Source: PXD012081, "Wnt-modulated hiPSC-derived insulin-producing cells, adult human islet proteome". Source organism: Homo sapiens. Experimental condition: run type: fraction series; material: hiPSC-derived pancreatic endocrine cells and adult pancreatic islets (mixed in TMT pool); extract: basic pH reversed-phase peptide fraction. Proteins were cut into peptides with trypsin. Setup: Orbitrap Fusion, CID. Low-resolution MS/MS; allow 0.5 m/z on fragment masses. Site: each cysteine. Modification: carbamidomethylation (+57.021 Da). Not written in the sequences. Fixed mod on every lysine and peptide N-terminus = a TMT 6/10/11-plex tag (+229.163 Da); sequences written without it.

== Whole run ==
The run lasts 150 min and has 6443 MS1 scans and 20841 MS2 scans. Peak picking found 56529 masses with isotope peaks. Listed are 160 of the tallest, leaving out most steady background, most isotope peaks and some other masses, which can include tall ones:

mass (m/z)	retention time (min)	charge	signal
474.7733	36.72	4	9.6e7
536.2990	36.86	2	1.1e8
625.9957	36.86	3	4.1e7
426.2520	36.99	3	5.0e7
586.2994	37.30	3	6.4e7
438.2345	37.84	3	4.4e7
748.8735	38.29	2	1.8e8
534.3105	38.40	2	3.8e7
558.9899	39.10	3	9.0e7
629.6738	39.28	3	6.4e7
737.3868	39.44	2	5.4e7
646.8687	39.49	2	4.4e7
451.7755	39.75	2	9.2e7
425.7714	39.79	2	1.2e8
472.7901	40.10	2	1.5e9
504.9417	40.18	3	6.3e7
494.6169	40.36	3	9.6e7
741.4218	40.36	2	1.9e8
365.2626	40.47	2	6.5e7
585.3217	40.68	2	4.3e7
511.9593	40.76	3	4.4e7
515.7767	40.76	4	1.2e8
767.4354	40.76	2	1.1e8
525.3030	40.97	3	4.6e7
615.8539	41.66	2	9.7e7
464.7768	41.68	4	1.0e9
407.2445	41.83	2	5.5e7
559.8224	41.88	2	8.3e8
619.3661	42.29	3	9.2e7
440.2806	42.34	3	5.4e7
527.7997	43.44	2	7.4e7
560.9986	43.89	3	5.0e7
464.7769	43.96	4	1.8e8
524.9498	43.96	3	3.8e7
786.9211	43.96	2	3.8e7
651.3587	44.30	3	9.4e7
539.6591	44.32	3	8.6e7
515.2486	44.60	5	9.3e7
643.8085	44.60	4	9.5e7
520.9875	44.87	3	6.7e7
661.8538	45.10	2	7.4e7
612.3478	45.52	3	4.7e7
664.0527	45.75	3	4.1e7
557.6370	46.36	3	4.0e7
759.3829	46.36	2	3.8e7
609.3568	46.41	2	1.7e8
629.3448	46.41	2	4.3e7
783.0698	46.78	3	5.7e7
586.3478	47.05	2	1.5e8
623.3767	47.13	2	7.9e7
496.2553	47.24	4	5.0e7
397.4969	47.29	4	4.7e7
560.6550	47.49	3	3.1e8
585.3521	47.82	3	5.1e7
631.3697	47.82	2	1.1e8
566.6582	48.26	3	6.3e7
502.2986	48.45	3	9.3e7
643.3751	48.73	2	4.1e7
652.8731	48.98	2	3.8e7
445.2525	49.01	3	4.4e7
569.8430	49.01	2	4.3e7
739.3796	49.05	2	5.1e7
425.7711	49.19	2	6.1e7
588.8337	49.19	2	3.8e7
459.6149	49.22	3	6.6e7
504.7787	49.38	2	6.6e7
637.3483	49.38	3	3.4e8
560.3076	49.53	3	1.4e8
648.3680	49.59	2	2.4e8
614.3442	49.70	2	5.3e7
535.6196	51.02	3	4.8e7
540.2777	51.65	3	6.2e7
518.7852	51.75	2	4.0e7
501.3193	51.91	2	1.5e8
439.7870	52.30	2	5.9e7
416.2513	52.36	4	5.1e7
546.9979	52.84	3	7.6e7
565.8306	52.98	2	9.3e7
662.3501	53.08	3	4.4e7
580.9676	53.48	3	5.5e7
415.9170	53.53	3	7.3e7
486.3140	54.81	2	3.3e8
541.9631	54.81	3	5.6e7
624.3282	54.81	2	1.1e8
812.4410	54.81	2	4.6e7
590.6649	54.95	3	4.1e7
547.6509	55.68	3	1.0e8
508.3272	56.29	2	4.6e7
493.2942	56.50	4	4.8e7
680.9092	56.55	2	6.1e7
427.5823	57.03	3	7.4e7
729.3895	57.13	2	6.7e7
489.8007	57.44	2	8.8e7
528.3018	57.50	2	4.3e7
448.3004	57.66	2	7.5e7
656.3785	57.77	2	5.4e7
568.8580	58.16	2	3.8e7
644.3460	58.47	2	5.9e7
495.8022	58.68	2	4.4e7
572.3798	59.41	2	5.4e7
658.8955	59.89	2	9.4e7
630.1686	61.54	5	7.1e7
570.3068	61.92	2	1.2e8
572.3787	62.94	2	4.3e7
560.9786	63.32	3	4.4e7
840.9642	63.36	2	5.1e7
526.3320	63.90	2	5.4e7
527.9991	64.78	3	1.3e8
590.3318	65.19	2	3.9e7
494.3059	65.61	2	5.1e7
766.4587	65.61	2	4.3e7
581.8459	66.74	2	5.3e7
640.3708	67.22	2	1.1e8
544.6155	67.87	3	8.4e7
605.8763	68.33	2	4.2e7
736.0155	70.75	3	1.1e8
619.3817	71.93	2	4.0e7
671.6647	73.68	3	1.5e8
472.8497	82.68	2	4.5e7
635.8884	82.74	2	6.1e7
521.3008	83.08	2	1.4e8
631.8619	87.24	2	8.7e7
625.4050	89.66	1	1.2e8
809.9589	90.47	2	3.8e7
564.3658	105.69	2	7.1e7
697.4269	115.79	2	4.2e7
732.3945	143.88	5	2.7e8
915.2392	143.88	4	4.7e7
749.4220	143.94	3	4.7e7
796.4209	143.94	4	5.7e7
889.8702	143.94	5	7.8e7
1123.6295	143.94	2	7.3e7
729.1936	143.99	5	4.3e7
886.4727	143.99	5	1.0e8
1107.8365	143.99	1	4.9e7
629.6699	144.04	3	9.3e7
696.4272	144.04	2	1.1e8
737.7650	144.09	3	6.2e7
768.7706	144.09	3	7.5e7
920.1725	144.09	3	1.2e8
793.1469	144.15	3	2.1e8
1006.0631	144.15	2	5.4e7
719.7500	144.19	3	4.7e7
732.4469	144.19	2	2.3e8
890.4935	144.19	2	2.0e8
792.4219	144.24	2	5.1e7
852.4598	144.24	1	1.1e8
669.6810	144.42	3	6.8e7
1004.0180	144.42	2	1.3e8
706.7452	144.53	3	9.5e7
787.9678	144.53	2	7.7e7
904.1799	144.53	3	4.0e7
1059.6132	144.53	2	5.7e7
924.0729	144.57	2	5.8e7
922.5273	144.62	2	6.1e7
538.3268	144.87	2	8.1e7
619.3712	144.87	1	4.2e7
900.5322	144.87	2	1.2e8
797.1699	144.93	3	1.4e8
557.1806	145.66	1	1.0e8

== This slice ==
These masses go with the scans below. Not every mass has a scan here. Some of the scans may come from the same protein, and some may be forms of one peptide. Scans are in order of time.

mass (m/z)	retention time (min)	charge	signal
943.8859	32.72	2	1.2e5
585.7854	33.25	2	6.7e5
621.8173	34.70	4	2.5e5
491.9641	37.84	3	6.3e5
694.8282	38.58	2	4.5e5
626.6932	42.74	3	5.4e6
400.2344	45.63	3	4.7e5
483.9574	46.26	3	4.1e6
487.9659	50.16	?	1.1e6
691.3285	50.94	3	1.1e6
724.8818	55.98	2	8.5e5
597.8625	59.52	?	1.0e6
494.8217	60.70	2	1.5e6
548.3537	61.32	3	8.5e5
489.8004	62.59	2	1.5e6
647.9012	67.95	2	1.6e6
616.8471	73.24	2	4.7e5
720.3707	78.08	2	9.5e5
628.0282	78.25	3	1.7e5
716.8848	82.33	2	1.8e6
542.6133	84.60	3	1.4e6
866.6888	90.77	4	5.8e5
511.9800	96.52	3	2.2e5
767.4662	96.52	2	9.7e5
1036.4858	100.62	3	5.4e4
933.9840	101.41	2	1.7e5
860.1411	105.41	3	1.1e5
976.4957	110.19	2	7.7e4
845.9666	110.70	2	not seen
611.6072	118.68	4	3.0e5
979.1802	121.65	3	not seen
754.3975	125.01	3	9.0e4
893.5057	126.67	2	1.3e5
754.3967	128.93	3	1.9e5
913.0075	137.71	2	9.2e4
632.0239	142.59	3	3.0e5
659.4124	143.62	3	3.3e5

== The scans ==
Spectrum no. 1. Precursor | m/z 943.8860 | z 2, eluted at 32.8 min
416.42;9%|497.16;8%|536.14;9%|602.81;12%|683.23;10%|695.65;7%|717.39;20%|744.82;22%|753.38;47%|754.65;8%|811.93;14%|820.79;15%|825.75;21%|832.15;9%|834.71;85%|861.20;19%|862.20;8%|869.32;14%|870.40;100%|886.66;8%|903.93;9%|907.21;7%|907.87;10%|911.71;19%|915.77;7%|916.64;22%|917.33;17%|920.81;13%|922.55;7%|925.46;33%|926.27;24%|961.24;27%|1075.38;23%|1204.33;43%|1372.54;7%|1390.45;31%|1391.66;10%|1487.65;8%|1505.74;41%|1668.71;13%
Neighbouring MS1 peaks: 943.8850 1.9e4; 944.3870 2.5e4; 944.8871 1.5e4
Annotated peaks:
b2: 416.42
y4: 497.16
y6: 683.23
b5: 717.39
y7: 811.93
b6: 832.15
b7: 961.24
b8: 1075.38
b9: 1204.33
b11-H2O: 1372.54
b11: 1390.45
b12-H2O: 1487.65
b12: 1505.74
b13: 1668.71
Peptide candidates:
* SVDGEDENEGEDYAE (0.99)

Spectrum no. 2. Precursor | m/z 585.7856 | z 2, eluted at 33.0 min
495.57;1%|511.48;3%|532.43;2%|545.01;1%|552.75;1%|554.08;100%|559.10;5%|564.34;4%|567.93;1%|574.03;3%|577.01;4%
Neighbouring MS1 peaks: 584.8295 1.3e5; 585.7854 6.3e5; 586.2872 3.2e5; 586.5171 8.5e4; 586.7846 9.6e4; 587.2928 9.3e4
Annotated peaks:
precursor-H2O^2: 577.01
Peptide candidates:
* M(ox)CMTLGGR (0.35)
* MCM(ox)TLGGR (0.25)
The fragments leave the site open.

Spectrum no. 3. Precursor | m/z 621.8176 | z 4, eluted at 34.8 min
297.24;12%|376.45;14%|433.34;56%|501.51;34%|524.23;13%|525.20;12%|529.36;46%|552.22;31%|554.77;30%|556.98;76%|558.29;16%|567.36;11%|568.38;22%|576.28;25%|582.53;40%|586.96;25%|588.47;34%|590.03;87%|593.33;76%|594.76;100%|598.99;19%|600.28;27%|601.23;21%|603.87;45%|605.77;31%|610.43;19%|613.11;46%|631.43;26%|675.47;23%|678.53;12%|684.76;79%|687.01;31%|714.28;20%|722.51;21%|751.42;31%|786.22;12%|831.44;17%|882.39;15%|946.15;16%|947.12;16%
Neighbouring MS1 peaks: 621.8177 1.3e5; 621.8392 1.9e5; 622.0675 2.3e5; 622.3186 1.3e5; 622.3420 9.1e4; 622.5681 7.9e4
Annotated peaks:
y3^2: 297.24
y1: 376.45
y2: 433.34
b9^3: 501.51
b10^3: 554.77
y7^2 or b6^2: 556.98
y3-NH3: 576.28
b11^3: 588.47
y3: 593.33
b7^2: 605.77
b13^3: 684.76
y9^2 or b8^2: 687.01
y4: 722.51
b9^2: 751.42
b10^2: 831.44
b11^2: 882.39
Peptide candidates:
* THTGEKPYECTECGK (0.99)

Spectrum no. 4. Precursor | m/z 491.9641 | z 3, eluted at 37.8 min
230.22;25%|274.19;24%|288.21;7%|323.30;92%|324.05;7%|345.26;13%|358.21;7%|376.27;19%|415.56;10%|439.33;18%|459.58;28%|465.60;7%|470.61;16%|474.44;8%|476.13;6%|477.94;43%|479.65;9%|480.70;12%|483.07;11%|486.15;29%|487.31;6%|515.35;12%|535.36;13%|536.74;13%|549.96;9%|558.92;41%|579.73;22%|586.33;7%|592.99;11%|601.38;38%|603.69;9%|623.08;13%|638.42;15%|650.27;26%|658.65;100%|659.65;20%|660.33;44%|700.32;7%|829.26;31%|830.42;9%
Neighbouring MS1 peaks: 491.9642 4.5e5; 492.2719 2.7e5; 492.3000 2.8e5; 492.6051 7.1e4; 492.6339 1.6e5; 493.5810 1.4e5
Annotated peaks:
y3^2: 323.30
b1: 358.21
y1: 376.27
b5^2: 415.56
precursor-H2O^3: 486.15
y2-NH3: 515.35
b7^2 or y7-H2O^2: 549.96
y7^2: 558.92
b3: 586.33
b4: 700.32
b5: 829.26
b5 isotope: 830.42
Peptide candidates:
* QEVNELRK (0.80)

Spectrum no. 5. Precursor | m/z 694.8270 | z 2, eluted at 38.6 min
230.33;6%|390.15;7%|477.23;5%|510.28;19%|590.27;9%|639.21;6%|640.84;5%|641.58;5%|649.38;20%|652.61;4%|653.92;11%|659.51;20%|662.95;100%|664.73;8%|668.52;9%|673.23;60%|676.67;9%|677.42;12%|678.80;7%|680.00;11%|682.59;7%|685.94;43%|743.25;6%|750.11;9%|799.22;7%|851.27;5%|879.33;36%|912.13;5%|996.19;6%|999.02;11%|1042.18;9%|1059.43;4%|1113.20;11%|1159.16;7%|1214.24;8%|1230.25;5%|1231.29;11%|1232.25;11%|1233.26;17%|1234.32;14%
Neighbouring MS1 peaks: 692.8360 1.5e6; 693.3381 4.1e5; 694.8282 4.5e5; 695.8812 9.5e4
Annotated peaks:
b1: 390.15
b2: 477.23
y4: 510.28
b3: 590.27
y5: 639.21
precursor-H2O^2: 685.94
b4: 750.11
y6: 799.22
a5: 851.27
b5: 879.33
y7: 912.13
y8: 999.02
b6: 1042.18
b7: 1113.20
b8: 1214.24
Peptide candidates:
* CSLCEYATR (0.99)

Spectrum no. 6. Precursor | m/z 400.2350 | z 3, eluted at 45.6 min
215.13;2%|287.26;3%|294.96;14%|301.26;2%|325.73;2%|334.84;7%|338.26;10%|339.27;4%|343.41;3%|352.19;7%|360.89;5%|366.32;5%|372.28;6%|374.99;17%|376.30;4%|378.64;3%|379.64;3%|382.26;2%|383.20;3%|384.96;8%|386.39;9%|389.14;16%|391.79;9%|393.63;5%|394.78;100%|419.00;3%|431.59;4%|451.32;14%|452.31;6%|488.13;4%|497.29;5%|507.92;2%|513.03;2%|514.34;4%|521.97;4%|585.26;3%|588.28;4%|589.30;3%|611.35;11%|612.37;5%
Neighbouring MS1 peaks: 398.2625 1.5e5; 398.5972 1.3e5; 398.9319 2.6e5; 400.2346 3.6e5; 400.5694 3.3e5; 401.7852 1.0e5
Annotated peaks:
b1: 287.26
y4^2: 294.96
y2: 338.26
b5^2: 374.99
y3: 451.32
b3: 497.29
y4: 588.28
b4: 611.35
b4 isotope: 612.37
Peptide candidates:
* GPLNHLYR (0.99)

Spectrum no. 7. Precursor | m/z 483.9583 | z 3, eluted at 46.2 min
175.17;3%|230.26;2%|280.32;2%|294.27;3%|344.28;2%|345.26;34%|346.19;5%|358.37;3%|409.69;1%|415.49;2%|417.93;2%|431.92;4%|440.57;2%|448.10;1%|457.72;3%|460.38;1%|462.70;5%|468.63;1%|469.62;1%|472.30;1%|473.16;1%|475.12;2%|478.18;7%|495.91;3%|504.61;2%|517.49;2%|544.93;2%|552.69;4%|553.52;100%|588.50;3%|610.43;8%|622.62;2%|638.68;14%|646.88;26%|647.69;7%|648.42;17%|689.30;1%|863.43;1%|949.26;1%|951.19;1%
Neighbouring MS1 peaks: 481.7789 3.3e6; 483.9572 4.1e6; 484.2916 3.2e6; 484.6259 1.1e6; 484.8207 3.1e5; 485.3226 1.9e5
Annotated peaks:
y1: 175.17
b1^2: 294.27
y3: 345.26
b2^2: 358.37
b3^2: 431.92
precursor-H2O^3: 478.18
b4^2: 495.91
b5^2: 553.52
y5: 588.50
b7^2: 638.68
y7: 863.43
Peptide candidates:
* KQFQDLGR (0.99)

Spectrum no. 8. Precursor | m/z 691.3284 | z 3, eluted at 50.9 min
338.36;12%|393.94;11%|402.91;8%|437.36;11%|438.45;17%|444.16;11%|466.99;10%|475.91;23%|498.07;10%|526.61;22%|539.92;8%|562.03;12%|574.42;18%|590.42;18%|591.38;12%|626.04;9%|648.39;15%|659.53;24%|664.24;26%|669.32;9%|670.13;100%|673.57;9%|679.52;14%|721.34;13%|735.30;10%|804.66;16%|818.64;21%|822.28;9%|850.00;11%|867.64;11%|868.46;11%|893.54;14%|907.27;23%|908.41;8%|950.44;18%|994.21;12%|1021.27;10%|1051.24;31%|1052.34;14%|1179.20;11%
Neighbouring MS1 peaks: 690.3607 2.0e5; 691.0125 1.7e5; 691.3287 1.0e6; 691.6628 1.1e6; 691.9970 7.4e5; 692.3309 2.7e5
Annotated peaks:
y2: 338.36
y3: 437.36
b2: 444.16
y14^3 or b8^2: 475.91
y9^2: 526.61
b10^2: 539.92
y10^2: 562.03
y4 or b11-H2O^2: 574.42
y11^2: 590.42
y12^2: 626.04
b4: 648.39
y13^2: 669.32
y5: 721.34
b5: 735.30
b15^2: 818.64
b6: 822.28
b7: 893.54
y7: 907.27
y7 isotope: 908.41
b8: 950.44
y9: 1051.24
y9 isotope: 1052.34
Peptide candidates:
* DVM(ox)GSSAGAGSGEFHVYR (0.99)

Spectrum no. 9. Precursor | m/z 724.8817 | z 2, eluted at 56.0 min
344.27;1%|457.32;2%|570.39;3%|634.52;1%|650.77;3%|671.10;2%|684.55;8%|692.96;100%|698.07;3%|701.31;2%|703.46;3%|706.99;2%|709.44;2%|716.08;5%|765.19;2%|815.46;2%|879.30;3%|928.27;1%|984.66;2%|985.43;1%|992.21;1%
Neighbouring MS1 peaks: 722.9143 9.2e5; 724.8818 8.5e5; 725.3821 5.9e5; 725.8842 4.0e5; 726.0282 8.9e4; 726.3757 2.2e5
Annotated peaks:
b2: 457.32
b3: 570.39
b4: 684.55
precursor-H2O^2: 716.08
y7: 879.30
Peptide candidates:
* NLINPSCM(ox)VR (0.90)

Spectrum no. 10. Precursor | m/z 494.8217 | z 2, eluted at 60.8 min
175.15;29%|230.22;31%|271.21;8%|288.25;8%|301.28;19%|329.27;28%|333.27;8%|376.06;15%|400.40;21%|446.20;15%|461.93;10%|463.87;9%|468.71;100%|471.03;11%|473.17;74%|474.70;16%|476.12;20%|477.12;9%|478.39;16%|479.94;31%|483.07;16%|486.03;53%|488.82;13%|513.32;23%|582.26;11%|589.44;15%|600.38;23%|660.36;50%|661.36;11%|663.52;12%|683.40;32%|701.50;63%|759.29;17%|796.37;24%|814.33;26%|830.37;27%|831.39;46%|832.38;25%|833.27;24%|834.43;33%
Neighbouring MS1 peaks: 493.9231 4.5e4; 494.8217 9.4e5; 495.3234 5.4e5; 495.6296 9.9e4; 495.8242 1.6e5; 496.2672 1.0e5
Annotated peaks:
y1: 175.15
y2-NH3: 271.21
y2: 288.25
a1: 301.28
b1: 329.27
b2: 400.40
precursor-H2O^2: 486.03
b3: 513.32
y5: 589.44
b4: 600.38
y6: 660.36
y6 isotope: 661.36
b5-H2O: 683.40
b5: 701.50
Peptide candidates:
* VALSTLR (0.99)

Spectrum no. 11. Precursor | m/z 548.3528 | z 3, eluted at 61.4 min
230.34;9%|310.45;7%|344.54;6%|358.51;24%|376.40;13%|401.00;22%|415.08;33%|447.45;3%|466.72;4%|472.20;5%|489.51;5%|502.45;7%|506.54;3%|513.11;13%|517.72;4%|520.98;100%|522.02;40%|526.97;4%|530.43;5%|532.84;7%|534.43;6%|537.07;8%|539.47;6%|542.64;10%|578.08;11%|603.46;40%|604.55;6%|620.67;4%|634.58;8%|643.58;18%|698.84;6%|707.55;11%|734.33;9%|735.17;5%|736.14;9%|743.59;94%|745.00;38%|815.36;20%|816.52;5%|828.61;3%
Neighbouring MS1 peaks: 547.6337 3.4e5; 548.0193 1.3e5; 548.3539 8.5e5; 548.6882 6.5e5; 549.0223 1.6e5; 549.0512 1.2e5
Annotated peaks:
b2^2 or b1: 358.51
y1: 376.40
b3^2: 415.08
y2: 489.51
b5^2: 520.98
precursor-H2O^3: 542.64
b6^2: 578.08
y3: 603.46
y3 isotope: 604.55
y7^2: 643.58
y5: 815.36
y5 isotope: 816.52
b3: 828.61
Peptide candidates:
* QKLPDNLK (0.98)

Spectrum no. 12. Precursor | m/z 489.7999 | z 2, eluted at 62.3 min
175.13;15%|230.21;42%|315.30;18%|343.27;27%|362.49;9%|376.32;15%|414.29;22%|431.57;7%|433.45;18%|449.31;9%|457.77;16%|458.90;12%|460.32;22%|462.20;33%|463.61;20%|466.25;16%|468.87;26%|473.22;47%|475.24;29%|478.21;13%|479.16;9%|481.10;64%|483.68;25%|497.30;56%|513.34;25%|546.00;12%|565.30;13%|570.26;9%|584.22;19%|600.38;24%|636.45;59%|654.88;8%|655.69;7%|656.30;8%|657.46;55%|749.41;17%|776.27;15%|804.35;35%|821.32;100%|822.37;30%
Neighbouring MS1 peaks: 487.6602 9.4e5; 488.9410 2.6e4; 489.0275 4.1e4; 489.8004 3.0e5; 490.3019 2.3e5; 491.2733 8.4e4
Annotated peaks:
y1: 175.13
a1: 315.30
b1: 343.27
b2: 414.29
y4: 466.25
precursor-H2O^2: 481.10
b3: 513.34
y5: 565.30
b4: 600.38
y6: 636.45
b5: 657.46
b6: 804.35
Peptide candidates:
* IAVSGFR (0.99)

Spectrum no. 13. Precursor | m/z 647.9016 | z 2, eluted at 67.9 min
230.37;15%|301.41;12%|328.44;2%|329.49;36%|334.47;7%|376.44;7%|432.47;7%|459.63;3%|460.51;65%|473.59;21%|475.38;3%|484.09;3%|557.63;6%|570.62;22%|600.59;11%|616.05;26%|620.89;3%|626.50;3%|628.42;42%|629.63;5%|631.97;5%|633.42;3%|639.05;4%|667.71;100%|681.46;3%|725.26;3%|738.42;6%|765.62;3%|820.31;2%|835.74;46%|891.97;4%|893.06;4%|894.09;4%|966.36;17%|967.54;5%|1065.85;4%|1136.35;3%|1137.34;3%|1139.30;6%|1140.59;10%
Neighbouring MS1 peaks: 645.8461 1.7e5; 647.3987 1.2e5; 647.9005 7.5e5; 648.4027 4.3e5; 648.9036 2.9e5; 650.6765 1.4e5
Annotated peaks:
a1: 301.41
b1: 329.49
y4^2: 334.47
y1: 376.44
a2: 432.47
b2: 460.51
y2: 473.59
y7^2: 484.09
b3: 557.63
y3: 570.62
a4: 600.59
b4: 628.42
precursor-H2O^2: 639.05
y4: 667.71
y6: 835.74
Peptide candidates:
* VMPAPPPK (0.99)

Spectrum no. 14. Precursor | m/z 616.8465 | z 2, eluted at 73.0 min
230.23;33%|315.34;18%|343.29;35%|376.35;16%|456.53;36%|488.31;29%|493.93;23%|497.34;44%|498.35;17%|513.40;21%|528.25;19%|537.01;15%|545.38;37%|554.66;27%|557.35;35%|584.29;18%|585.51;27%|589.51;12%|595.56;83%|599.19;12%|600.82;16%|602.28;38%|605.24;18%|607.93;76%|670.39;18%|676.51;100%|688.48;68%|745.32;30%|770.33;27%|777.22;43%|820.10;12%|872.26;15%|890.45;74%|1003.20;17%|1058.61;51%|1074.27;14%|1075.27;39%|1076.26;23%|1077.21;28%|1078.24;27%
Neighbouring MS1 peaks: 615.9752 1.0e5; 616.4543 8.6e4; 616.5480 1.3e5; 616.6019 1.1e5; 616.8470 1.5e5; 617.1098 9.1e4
Annotated peaks:
a1: 315.34
b1: 343.29
b2: 456.53
y5-NH3: 528.25
y5: 545.38
b3: 557.35
precursor-H2O^2: 607.93
b4-H2O: 670.39
y6: 676.51
b4: 688.48
y7: 777.22
y8: 890.45
b8: 1058.61
Peptide candidates:
* LLTMPSGER (0.99)

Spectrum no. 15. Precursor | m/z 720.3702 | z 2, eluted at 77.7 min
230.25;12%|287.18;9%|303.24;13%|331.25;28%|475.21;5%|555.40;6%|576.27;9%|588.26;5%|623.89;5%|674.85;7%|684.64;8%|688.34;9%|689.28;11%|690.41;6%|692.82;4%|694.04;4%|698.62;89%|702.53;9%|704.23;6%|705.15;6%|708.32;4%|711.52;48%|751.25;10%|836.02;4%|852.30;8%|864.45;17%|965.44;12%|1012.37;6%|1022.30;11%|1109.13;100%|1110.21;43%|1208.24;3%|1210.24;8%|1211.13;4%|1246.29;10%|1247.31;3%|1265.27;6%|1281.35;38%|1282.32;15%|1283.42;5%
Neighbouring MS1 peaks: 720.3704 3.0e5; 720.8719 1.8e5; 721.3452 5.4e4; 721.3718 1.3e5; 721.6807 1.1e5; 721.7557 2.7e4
Annotated peaks:
a1: 303.24
b1: 331.25
y4: 475.21
y9^2: 555.40
y5: 576.27
b3: 588.26
y6: 689.28
y6 isotope: 690.41
precursor-H2O^2: 711.52
b4: 751.25
y7: 852.30
b5: 864.45
b6: 965.44
y8: 1012.37
b7: 1022.30
y9: 1109.13
y9 isotope: 1110.21
Peptide candidates:
* TPCYITGWGR (0.99)

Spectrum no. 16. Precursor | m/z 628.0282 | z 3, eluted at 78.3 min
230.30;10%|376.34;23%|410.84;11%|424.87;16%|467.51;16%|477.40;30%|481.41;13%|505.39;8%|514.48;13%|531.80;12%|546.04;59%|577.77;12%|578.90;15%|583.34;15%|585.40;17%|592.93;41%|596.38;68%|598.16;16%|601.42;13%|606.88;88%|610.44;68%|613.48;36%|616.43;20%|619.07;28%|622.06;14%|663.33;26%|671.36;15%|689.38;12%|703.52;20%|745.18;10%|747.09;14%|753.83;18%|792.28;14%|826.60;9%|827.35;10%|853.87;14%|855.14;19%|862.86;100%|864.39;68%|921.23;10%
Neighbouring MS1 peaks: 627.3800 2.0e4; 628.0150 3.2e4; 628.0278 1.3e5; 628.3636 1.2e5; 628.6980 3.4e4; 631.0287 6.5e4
Annotated peaks:
y1: 376.34
b3^2: 424.87
y2: 477.40
b4^2: 481.41
b5^2: 546.04
y7^2: 598.16
b6-H2O^2: 601.42
b6^2: 610.44
y3: 663.33
b7^2: 703.52
b8-H2O^2: 745.18
b8^2: 753.83
Peptide candidates:
* KTCLEEWTK (0.99)

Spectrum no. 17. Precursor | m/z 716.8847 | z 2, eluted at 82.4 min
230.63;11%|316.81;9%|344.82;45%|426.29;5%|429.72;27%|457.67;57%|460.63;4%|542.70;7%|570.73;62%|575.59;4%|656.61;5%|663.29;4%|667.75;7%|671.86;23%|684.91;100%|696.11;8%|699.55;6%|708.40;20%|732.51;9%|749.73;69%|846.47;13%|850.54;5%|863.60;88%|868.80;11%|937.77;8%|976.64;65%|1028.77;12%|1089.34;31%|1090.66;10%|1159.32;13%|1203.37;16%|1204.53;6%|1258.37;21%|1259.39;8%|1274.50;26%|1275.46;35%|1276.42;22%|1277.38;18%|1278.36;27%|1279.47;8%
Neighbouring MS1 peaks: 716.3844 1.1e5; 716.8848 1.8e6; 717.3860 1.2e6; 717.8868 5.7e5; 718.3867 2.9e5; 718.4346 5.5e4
Against scan 9, the neutral mass is about 15.99 Da lighter. The peaks in common include scan 9's b2, b3 and b4. Shifted by that mass: that scan's y7 to 863.60.
Annotated peaks:
a2: 429.72
b2: 457.67
a3: 542.70
b3: 570.73
a4: 656.61
b4-NH3: 667.75
b4: 684.91
y6-NH3: 732.51
y6: 749.73
y7-NH3: 846.47
b6-H2O: 850.54
y7: 863.60
b6: 868.80
y8: 976.64
b7: 1028.77
Peptide candidates:
* NLINPSCMVR (0.99)

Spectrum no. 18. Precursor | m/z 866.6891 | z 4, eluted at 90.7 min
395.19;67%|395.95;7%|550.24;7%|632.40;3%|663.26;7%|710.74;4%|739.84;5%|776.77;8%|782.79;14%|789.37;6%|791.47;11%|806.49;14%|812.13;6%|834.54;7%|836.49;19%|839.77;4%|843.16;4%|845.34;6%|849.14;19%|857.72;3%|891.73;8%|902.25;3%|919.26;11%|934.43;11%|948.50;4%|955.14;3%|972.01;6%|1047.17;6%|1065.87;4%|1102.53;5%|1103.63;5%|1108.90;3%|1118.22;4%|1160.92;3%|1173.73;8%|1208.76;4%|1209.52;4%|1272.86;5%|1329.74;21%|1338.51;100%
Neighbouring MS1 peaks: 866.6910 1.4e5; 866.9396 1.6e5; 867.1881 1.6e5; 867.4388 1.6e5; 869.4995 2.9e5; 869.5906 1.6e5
Annotated peaks:
b3^2: 395.19
y4: 550.24
y5: 663.26
b16^3: 782.79
b3: 789.37
y6: 791.47
b17^3: 806.49
y14^2 or b18^3: 849.14
y7-NH3: 902.25
y7: 919.26
b20^3: 934.43
b12^2: 948.50
b15^2: 1108.90
b16^2: 1173.73
y22^2: 1338.51
Peptide candidates:
* KSDPEELREPQQSFSEAQQQLCNTR (0.99)

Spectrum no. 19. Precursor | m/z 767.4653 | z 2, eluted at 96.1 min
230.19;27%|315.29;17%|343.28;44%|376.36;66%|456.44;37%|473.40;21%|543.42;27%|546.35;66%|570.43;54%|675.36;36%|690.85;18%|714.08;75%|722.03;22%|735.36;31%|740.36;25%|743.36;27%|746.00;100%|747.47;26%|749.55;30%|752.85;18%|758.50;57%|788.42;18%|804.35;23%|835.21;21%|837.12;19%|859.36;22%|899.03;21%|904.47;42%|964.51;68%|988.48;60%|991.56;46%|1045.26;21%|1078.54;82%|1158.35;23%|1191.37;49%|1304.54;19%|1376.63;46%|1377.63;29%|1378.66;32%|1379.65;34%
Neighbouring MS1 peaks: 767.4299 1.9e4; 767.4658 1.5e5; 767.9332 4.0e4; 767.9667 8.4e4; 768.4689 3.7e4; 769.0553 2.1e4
Annotated peaks:
a1: 315.29
b1: 343.28
y1: 376.36
b2: 456.44
b3: 543.42
y3: 546.35
y4: 675.36
precursor-H2O^2: 758.50
b6: 788.42
b7: 859.36
y7: 904.47
b8: 988.48
y8: 991.56
y9: 1078.54
y10: 1191.37
Peptide candidates:
* LLSSGTAEGLK (0.99)

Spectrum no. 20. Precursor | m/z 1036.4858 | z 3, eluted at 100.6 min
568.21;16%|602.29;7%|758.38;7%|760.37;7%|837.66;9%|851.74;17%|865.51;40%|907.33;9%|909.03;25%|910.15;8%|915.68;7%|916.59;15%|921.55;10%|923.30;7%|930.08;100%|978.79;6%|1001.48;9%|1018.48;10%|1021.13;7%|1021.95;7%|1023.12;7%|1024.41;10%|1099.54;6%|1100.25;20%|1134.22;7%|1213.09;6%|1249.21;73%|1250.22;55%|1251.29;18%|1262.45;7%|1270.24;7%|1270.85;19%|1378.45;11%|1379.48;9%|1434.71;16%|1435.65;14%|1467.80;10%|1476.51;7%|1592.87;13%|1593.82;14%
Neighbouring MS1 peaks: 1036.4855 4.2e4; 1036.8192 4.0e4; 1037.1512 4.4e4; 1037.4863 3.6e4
Annotated peaks:
y4: 568.21
b4: 602.29
y12^2: 758.38
b6: 760.37
y14^2: 837.66
b16^2: 865.51
b7: 907.33
y7: 909.03
y7 isotope: 910.15
y16^2: 923.30
b17^2: 930.08
b20^2: 1100.25
y9-H2O: 1134.22
b22^2: 1213.09
y10: 1249.21
y10 isotope: 1250.22
b11: 1262.45
b23^2: 1270.85
y11: 1378.45
y11 isotope: 1379.48
b13: 1434.71
b13 isotope: 1435.65
b15: 1592.87
b15 isotope: 1593.82
Peptide candidates:
* STLAGTFGGLQGDSAHEPENPEDTYER (0.99)

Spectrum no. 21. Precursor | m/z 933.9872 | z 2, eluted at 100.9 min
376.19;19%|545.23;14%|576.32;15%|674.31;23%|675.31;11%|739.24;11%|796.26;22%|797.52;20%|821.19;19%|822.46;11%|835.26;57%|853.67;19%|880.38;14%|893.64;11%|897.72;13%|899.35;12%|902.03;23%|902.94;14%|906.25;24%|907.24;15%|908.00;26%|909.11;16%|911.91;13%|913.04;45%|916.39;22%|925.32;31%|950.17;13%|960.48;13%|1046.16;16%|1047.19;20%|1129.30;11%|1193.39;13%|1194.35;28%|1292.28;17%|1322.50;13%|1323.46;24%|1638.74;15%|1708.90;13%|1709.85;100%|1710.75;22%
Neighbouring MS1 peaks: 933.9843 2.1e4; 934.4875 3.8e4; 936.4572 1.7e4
Annotated peaks:
y1: 376.19
b3: 545.23
y3: 576.32
b4: 674.31
b4 isotope: 675.31
y4: 739.24
y5: 796.26
b5: 821.19
b6: 908.00
b6 isotope: 909.11
y7: 1046.16
y8: 1193.39
y9: 1322.50
Peptide candidates:
* GEEEFSYGYSLK (0.90)

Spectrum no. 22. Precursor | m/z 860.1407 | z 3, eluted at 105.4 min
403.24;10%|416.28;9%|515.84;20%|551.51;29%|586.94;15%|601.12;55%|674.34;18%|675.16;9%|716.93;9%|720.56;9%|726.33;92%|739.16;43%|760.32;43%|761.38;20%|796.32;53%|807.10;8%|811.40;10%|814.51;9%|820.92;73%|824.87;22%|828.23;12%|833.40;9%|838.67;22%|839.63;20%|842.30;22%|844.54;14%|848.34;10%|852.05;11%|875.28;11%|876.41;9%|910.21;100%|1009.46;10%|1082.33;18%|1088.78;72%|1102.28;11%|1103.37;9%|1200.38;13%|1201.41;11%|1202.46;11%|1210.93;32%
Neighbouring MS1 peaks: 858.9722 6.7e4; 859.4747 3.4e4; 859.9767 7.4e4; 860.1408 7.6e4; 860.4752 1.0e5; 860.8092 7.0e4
Annotated peaks:
b5^2: 515.84
y8^2 or b6^2: 551.51
b7^2: 601.12
b8^2: 674.34
b13^3: 726.33
y11^2 or b9^2: 739.16
y5: 760.32
y5 isotope: 761.38
b10^2: 796.32
y6: 875.28
b12^2: 910.21
y15^2: 1082.33
b13^2: 1088.78
y8: 1102.28
y8 isotope: 1103.37
b7: 1200.38
b7 isotope: 1201.41
Peptide candidates:
* ADKQEAVFENLDKPGET (0.99)

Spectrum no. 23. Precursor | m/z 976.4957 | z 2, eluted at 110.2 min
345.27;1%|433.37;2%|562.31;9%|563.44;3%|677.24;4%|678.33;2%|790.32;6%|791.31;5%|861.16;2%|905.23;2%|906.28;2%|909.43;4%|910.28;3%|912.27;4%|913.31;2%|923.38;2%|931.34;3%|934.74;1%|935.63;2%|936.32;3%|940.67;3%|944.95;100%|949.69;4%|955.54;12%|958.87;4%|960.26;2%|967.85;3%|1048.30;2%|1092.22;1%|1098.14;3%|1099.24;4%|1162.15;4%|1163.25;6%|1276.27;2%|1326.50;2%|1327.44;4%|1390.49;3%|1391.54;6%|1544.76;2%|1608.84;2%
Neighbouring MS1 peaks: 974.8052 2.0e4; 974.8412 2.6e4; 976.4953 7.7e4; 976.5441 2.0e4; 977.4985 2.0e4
Annotated peaks:
y3: 562.31
y3 isotope: 563.44
y4: 677.24
y4 isotope: 678.33
y5: 790.32
y6: 905.23
b10: 1390.49
Peptide candidates:
* DGQAM(ox)LWDLN(deam)EGK (0.85)

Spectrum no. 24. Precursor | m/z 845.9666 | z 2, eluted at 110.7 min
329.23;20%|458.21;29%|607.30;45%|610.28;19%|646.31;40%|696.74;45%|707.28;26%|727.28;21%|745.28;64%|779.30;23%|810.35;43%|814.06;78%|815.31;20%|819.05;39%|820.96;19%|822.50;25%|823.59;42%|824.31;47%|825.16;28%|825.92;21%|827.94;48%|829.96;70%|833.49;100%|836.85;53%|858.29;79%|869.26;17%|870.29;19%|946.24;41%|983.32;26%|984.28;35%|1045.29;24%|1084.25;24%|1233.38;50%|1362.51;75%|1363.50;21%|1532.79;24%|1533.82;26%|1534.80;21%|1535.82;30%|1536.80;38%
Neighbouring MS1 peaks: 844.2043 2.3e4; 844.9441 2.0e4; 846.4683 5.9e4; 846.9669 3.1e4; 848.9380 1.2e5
Annotated peaks:
b1: 329.23
b2: 458.21
y5: 607.30
b4: 646.31
b5-H2O: 727.28
b5: 745.28
y7-H2O: 815.31
y7: 833.49
precursor-H2O^2: 836.85
b6: 858.29
y8: 946.24
y9: 1045.29
b8: 1084.25
y11: 1233.38
y12: 1362.51
y12 isotope: 1363.50
Peptide candidates:
* VESTVIPESTIMR (0.99)

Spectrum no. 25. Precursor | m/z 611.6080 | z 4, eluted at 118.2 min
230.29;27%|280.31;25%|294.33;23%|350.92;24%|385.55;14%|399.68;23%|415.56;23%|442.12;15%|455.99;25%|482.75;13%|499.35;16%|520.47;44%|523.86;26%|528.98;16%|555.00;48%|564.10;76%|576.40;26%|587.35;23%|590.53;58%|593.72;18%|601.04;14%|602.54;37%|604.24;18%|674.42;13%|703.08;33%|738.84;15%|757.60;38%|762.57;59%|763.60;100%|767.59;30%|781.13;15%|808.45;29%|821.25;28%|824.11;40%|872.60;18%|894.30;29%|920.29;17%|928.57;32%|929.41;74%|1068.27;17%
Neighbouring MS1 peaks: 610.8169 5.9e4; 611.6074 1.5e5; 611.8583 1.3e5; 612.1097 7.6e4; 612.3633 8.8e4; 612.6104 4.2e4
Annotated peaks:
b1^2: 294.33
y6^2: 350.92
b3^2: 399.68
y7^2: 415.56
b4^2: 455.99
y4-NH3: 499.35
b5^2: 520.47
b6^2: 564.10
b1: 587.35
y10-H2O^2: 601.04
y12^2: 703.08
y13^2: 767.59
b10^2: 808.45
y14^2: 824.11
b11^2: 872.60
y16^2: 929.41
Peptide candidates:
* KPLLESVPYEEALANRR (0.99)

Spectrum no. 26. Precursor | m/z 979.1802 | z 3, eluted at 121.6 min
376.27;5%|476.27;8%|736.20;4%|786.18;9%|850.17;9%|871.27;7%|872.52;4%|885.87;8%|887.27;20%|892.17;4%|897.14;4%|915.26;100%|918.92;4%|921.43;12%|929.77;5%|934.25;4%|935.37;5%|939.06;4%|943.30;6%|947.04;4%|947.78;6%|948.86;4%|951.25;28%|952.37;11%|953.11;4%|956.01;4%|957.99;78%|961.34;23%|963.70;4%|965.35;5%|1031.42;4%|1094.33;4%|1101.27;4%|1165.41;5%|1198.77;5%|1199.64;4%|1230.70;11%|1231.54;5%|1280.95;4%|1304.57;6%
Annotated peaks:
y1: 376.27
b2: 476.27
b13^2: 885.87
b14^2: 921.43
y19^2: 1230.70
b20^2: 1280.95
Peptide candidates:
* VFPPNTTQEQVYHACAM(ox)QIVK (0.90)

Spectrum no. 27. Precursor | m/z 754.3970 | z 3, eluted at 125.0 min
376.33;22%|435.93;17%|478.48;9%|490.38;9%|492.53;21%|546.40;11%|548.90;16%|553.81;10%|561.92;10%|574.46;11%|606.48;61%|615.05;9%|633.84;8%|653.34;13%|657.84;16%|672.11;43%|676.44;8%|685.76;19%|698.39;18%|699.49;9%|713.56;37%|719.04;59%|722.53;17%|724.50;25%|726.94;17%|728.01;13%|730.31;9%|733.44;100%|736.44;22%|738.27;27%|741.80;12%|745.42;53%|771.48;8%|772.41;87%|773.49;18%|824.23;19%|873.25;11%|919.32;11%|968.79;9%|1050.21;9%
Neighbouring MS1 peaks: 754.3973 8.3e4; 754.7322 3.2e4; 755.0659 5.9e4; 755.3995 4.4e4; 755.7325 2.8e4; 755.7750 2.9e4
Annotated peaks:
y1: 376.33
b6^2: 435.93
b7^2: 492.53
y3: 546.40
b8^2 or y12^3: 548.90
y8-H2O^2: 574.46
b9^2: 606.48
b10^2: 672.11
b11-H2O^2: 736.44
b11^2: 745.42
y5: 772.41
y5 isotope: 773.49
y6: 919.32
Peptide candidates:
* AAVM(ox)HDILDMM(ox)PEGIK (0.90)
* AAVM(ox)HDILDM(ox)MPEGIK (0.05)
The fragments leave the site open.

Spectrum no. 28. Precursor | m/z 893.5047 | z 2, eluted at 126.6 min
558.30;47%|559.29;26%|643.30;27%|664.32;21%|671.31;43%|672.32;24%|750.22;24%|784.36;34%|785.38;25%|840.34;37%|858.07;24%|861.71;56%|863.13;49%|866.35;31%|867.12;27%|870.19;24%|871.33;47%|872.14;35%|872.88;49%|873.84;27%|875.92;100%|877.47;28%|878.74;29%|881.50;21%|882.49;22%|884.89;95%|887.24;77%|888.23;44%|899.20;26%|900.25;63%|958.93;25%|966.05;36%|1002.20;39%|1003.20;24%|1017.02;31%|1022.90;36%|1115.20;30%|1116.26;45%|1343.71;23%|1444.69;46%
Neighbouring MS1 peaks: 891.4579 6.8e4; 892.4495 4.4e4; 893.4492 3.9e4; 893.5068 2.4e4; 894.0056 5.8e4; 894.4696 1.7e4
Annotated peaks:
b3 or y11^2: 558.30
a4: 643.30
b4: 671.31
b4 isotope: 672.32
b5: 784.36
y9-NH3: 870.19
b6-H2O: 881.50
b6-NH3: 882.49
y9: 887.24
y9 isotope: 888.23
b6: 899.20
y10: 1002.20
y10 isotope: 1003.20
y11: 1115.20
Peptide candidates:
* LTNILDGGAQNTALR (0.90)

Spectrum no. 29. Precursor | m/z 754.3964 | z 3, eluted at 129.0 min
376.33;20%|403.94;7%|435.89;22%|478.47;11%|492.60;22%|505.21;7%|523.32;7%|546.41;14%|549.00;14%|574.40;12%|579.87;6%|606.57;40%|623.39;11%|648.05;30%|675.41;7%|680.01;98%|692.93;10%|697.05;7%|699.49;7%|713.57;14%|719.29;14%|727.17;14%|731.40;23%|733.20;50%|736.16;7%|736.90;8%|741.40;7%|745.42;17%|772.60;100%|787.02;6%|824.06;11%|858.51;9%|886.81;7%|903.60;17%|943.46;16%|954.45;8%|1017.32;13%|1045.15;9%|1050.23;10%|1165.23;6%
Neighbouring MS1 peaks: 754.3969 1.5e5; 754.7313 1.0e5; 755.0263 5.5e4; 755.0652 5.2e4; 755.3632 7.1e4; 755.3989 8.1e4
Same precursor as scan 27, but 4 min later. A modification may sit on another residue here, which would move the fragments between the two sites. The peaks in common include scan 27's b6^2, b7^2, b9^2, y1, y3 and y5.
Annotated peaks:
y1: 376.33
b6^2: 435.89
b7^2: 492.60
y3: 546.41
b8^2 or y12^3: 549.00
y8-H2O^2: 574.40
b9^2: 606.57
y4: 675.41
b10^2: 680.01
y5: 772.60
b13^2: 858.51
y6: 903.60
b15^2: 943.46
Peptide candidates:
* AAVM(ox)HDILDM(ox)MPEGIK (0.95)

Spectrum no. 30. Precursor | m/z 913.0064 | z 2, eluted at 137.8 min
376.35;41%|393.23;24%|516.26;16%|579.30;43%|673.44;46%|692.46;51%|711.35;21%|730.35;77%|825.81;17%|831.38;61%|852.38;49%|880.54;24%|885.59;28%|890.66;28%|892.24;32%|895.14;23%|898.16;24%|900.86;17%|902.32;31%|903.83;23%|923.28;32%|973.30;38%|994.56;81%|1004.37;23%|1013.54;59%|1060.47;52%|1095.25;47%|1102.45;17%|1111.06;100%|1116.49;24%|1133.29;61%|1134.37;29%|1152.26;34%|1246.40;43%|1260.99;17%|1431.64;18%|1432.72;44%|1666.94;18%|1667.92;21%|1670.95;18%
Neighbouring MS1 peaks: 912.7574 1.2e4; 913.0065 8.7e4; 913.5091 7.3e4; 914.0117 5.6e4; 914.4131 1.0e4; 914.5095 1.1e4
Annotated peaks:
y1: 376.35
b1: 393.23
b2: 579.30
y4: 673.44
b3: 692.46
y5: 730.35
y6: 831.38
b4: 852.38
y7: 902.32
precursor-H2O^2: 903.83
b5: 923.28
y8: 973.30
b6: 994.56
b7: 1095.25
y9-NH3: 1116.49
y9: 1133.29
b8: 1152.26
y10: 1246.40
b11-H2O: 1431.64
y11: 1432.72
Peptide candidates:
* YWLCAATGPSIK (0.99)

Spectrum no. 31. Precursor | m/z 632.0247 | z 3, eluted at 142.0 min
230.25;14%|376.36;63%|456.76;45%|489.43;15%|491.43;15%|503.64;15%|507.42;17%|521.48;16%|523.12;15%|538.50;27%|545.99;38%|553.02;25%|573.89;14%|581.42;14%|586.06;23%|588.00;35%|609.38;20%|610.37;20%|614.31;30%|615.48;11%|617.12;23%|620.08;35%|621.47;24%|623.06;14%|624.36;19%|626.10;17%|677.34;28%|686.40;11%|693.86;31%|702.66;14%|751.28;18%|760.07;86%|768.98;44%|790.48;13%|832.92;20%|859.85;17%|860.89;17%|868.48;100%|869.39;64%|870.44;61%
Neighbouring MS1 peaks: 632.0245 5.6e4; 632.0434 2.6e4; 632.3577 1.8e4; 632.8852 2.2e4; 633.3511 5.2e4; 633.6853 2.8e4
Annotated peaks:
y1: 376.36
y6^2: 491.43
y2: 523.12
b4: 614.31
b4 isotope: 615.48
y3: 624.36
precursor-H2O^3: 626.10
b11^2: 686.40
b12^2: 760.07
Peptide candidates:
* LLASAN(deam)LEEVTM(ox)K (0.80)

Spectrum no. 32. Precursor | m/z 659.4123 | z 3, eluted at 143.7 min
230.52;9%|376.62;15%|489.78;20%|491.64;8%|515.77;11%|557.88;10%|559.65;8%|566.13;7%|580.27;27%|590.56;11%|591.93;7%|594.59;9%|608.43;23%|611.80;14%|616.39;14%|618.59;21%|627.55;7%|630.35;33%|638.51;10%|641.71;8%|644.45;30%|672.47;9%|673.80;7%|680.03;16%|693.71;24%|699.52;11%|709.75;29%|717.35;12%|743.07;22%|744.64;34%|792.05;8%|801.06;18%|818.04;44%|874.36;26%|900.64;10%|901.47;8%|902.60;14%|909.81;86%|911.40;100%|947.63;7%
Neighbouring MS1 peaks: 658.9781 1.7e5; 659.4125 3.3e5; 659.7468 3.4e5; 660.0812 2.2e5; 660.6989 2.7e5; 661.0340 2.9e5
Annotated peaks:
y1: 376.62
b5^2: 515.77
b3: 559.65
b6^2: 580.27
y3: 618.59
b7^2: 630.35
b4: 672.47
b8^2: 680.03
y8^2: 709.75
b9^2: 744.64
b10^2: 801.06
y6: 947.63
Peptide candidates:
* LSELKETVELK (0.99)

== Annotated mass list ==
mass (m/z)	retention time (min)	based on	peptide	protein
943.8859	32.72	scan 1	SVDGEDENEGEDYAE	EIF4B
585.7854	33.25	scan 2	M(ox)CMTLGGR (only a guess)	AFG3L2, if the peptide is right
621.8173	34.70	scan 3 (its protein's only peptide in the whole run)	THTGEKPYECTECGK	ZNF140 (or a close relative) (rests on one peptide)
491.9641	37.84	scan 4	QEVNELRK (uncertain)	GOLGB1, if the peptide is right
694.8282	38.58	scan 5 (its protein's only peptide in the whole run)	CSLCEYATR	ZFAT (rests on one peptide)
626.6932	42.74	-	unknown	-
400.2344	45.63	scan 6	GPLNHLYR	ZWILCH
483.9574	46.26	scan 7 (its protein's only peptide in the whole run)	KQFQDLGR	DDX23 (rests on one peptide)
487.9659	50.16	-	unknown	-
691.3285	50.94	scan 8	DVM(ox)GSSAGAGSGEFHVYR	PRKRIP1
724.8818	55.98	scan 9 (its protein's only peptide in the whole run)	NLINPSCM(ox)VR	RANBP6 (rests on one peptide)
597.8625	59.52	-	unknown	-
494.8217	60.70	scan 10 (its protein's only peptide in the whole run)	VALSTLR	RPP40 (rests on one peptide)
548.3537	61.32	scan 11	QKLPDNLK	DYNC2H1
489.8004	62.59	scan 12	IAVSGFR	-
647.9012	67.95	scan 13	VMPAPPPK	EIF4B
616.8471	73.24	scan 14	LLTMPSGER	DYNC2H1
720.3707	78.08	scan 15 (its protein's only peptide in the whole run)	TPCYITGWGR	CELA3A (or a close relative) (rests on one peptide)
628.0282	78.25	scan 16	KTCLEEWTK	DYNC2H1
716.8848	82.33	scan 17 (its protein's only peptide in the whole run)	NLINPSCMVR	RANBP6 (rests on one peptide)
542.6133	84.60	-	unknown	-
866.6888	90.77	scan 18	KSDPEELREPQQSFSEAQQQLCNTR	GOLGB1
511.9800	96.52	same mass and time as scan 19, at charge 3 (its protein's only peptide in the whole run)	LLSSGTAEGLK	IGLON5 (rests on one peptide)
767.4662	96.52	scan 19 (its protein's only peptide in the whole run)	LLSSGTAEGLK	IGLON5 (rests on one peptide)
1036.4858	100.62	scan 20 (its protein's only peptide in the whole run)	STLAGTFGGLQGDSAHEPENPEDTYER	REM2 (rests on one peptide)
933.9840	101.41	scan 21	GEEEFSYGYSLK	HNRNPU
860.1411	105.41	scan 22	ADKQEAVFENLDKPGET	SQOR
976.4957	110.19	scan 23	DGQAM(ox)LWDLN(deam)EGK	RACK1
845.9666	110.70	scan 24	VESTVIPESTIMR	AKAP9
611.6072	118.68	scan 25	KPLLESVPYEEALANRR	PPP1R21
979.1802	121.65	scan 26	VFPPNTTQEQVYHACAM(ox)QIVK	KIF5A
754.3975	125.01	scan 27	AAVM(ox)HDILDMM(ox)PEGIK (site uncertain)	PRPF8
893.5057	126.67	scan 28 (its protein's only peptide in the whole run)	LTNILDGGAQNTALR	ACOX2 (rests on one peptide)
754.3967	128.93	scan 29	AAVM(ox)HDILDM(ox)MPEGIK	PRPF8
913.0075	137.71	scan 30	YWLCAATGPSIK	RACK1
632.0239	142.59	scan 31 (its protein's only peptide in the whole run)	LLASAN(deam)LEEVTM(ox)K (uncertain)	DEK, if the peptide is right (rests on one peptide)
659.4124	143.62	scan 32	LSELKETVELK	GOLGA2

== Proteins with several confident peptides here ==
- Scans 1 and 13: 2 peptides of Eukaryotic translation initiation factor 4B (EIF4B, P23588). These scans cover residues 473-480 and 597-611 of its 611 residues.
- Scans 11, 14 and 16: 3 peptides of Cytoplasmic dynein 2 heavy chain 1 (DYNC2H1, Q8NCM8). These scans cover residues 1802-1809, 2075-2083 and 3223-3231 of its 4307 residues.
- Scans 23 and 30: 2 peptides of Small ribosomal subunit protein RACK1 (RACK1, P63244). These scans cover residues 213-225 and 246-257 of its 317 residues.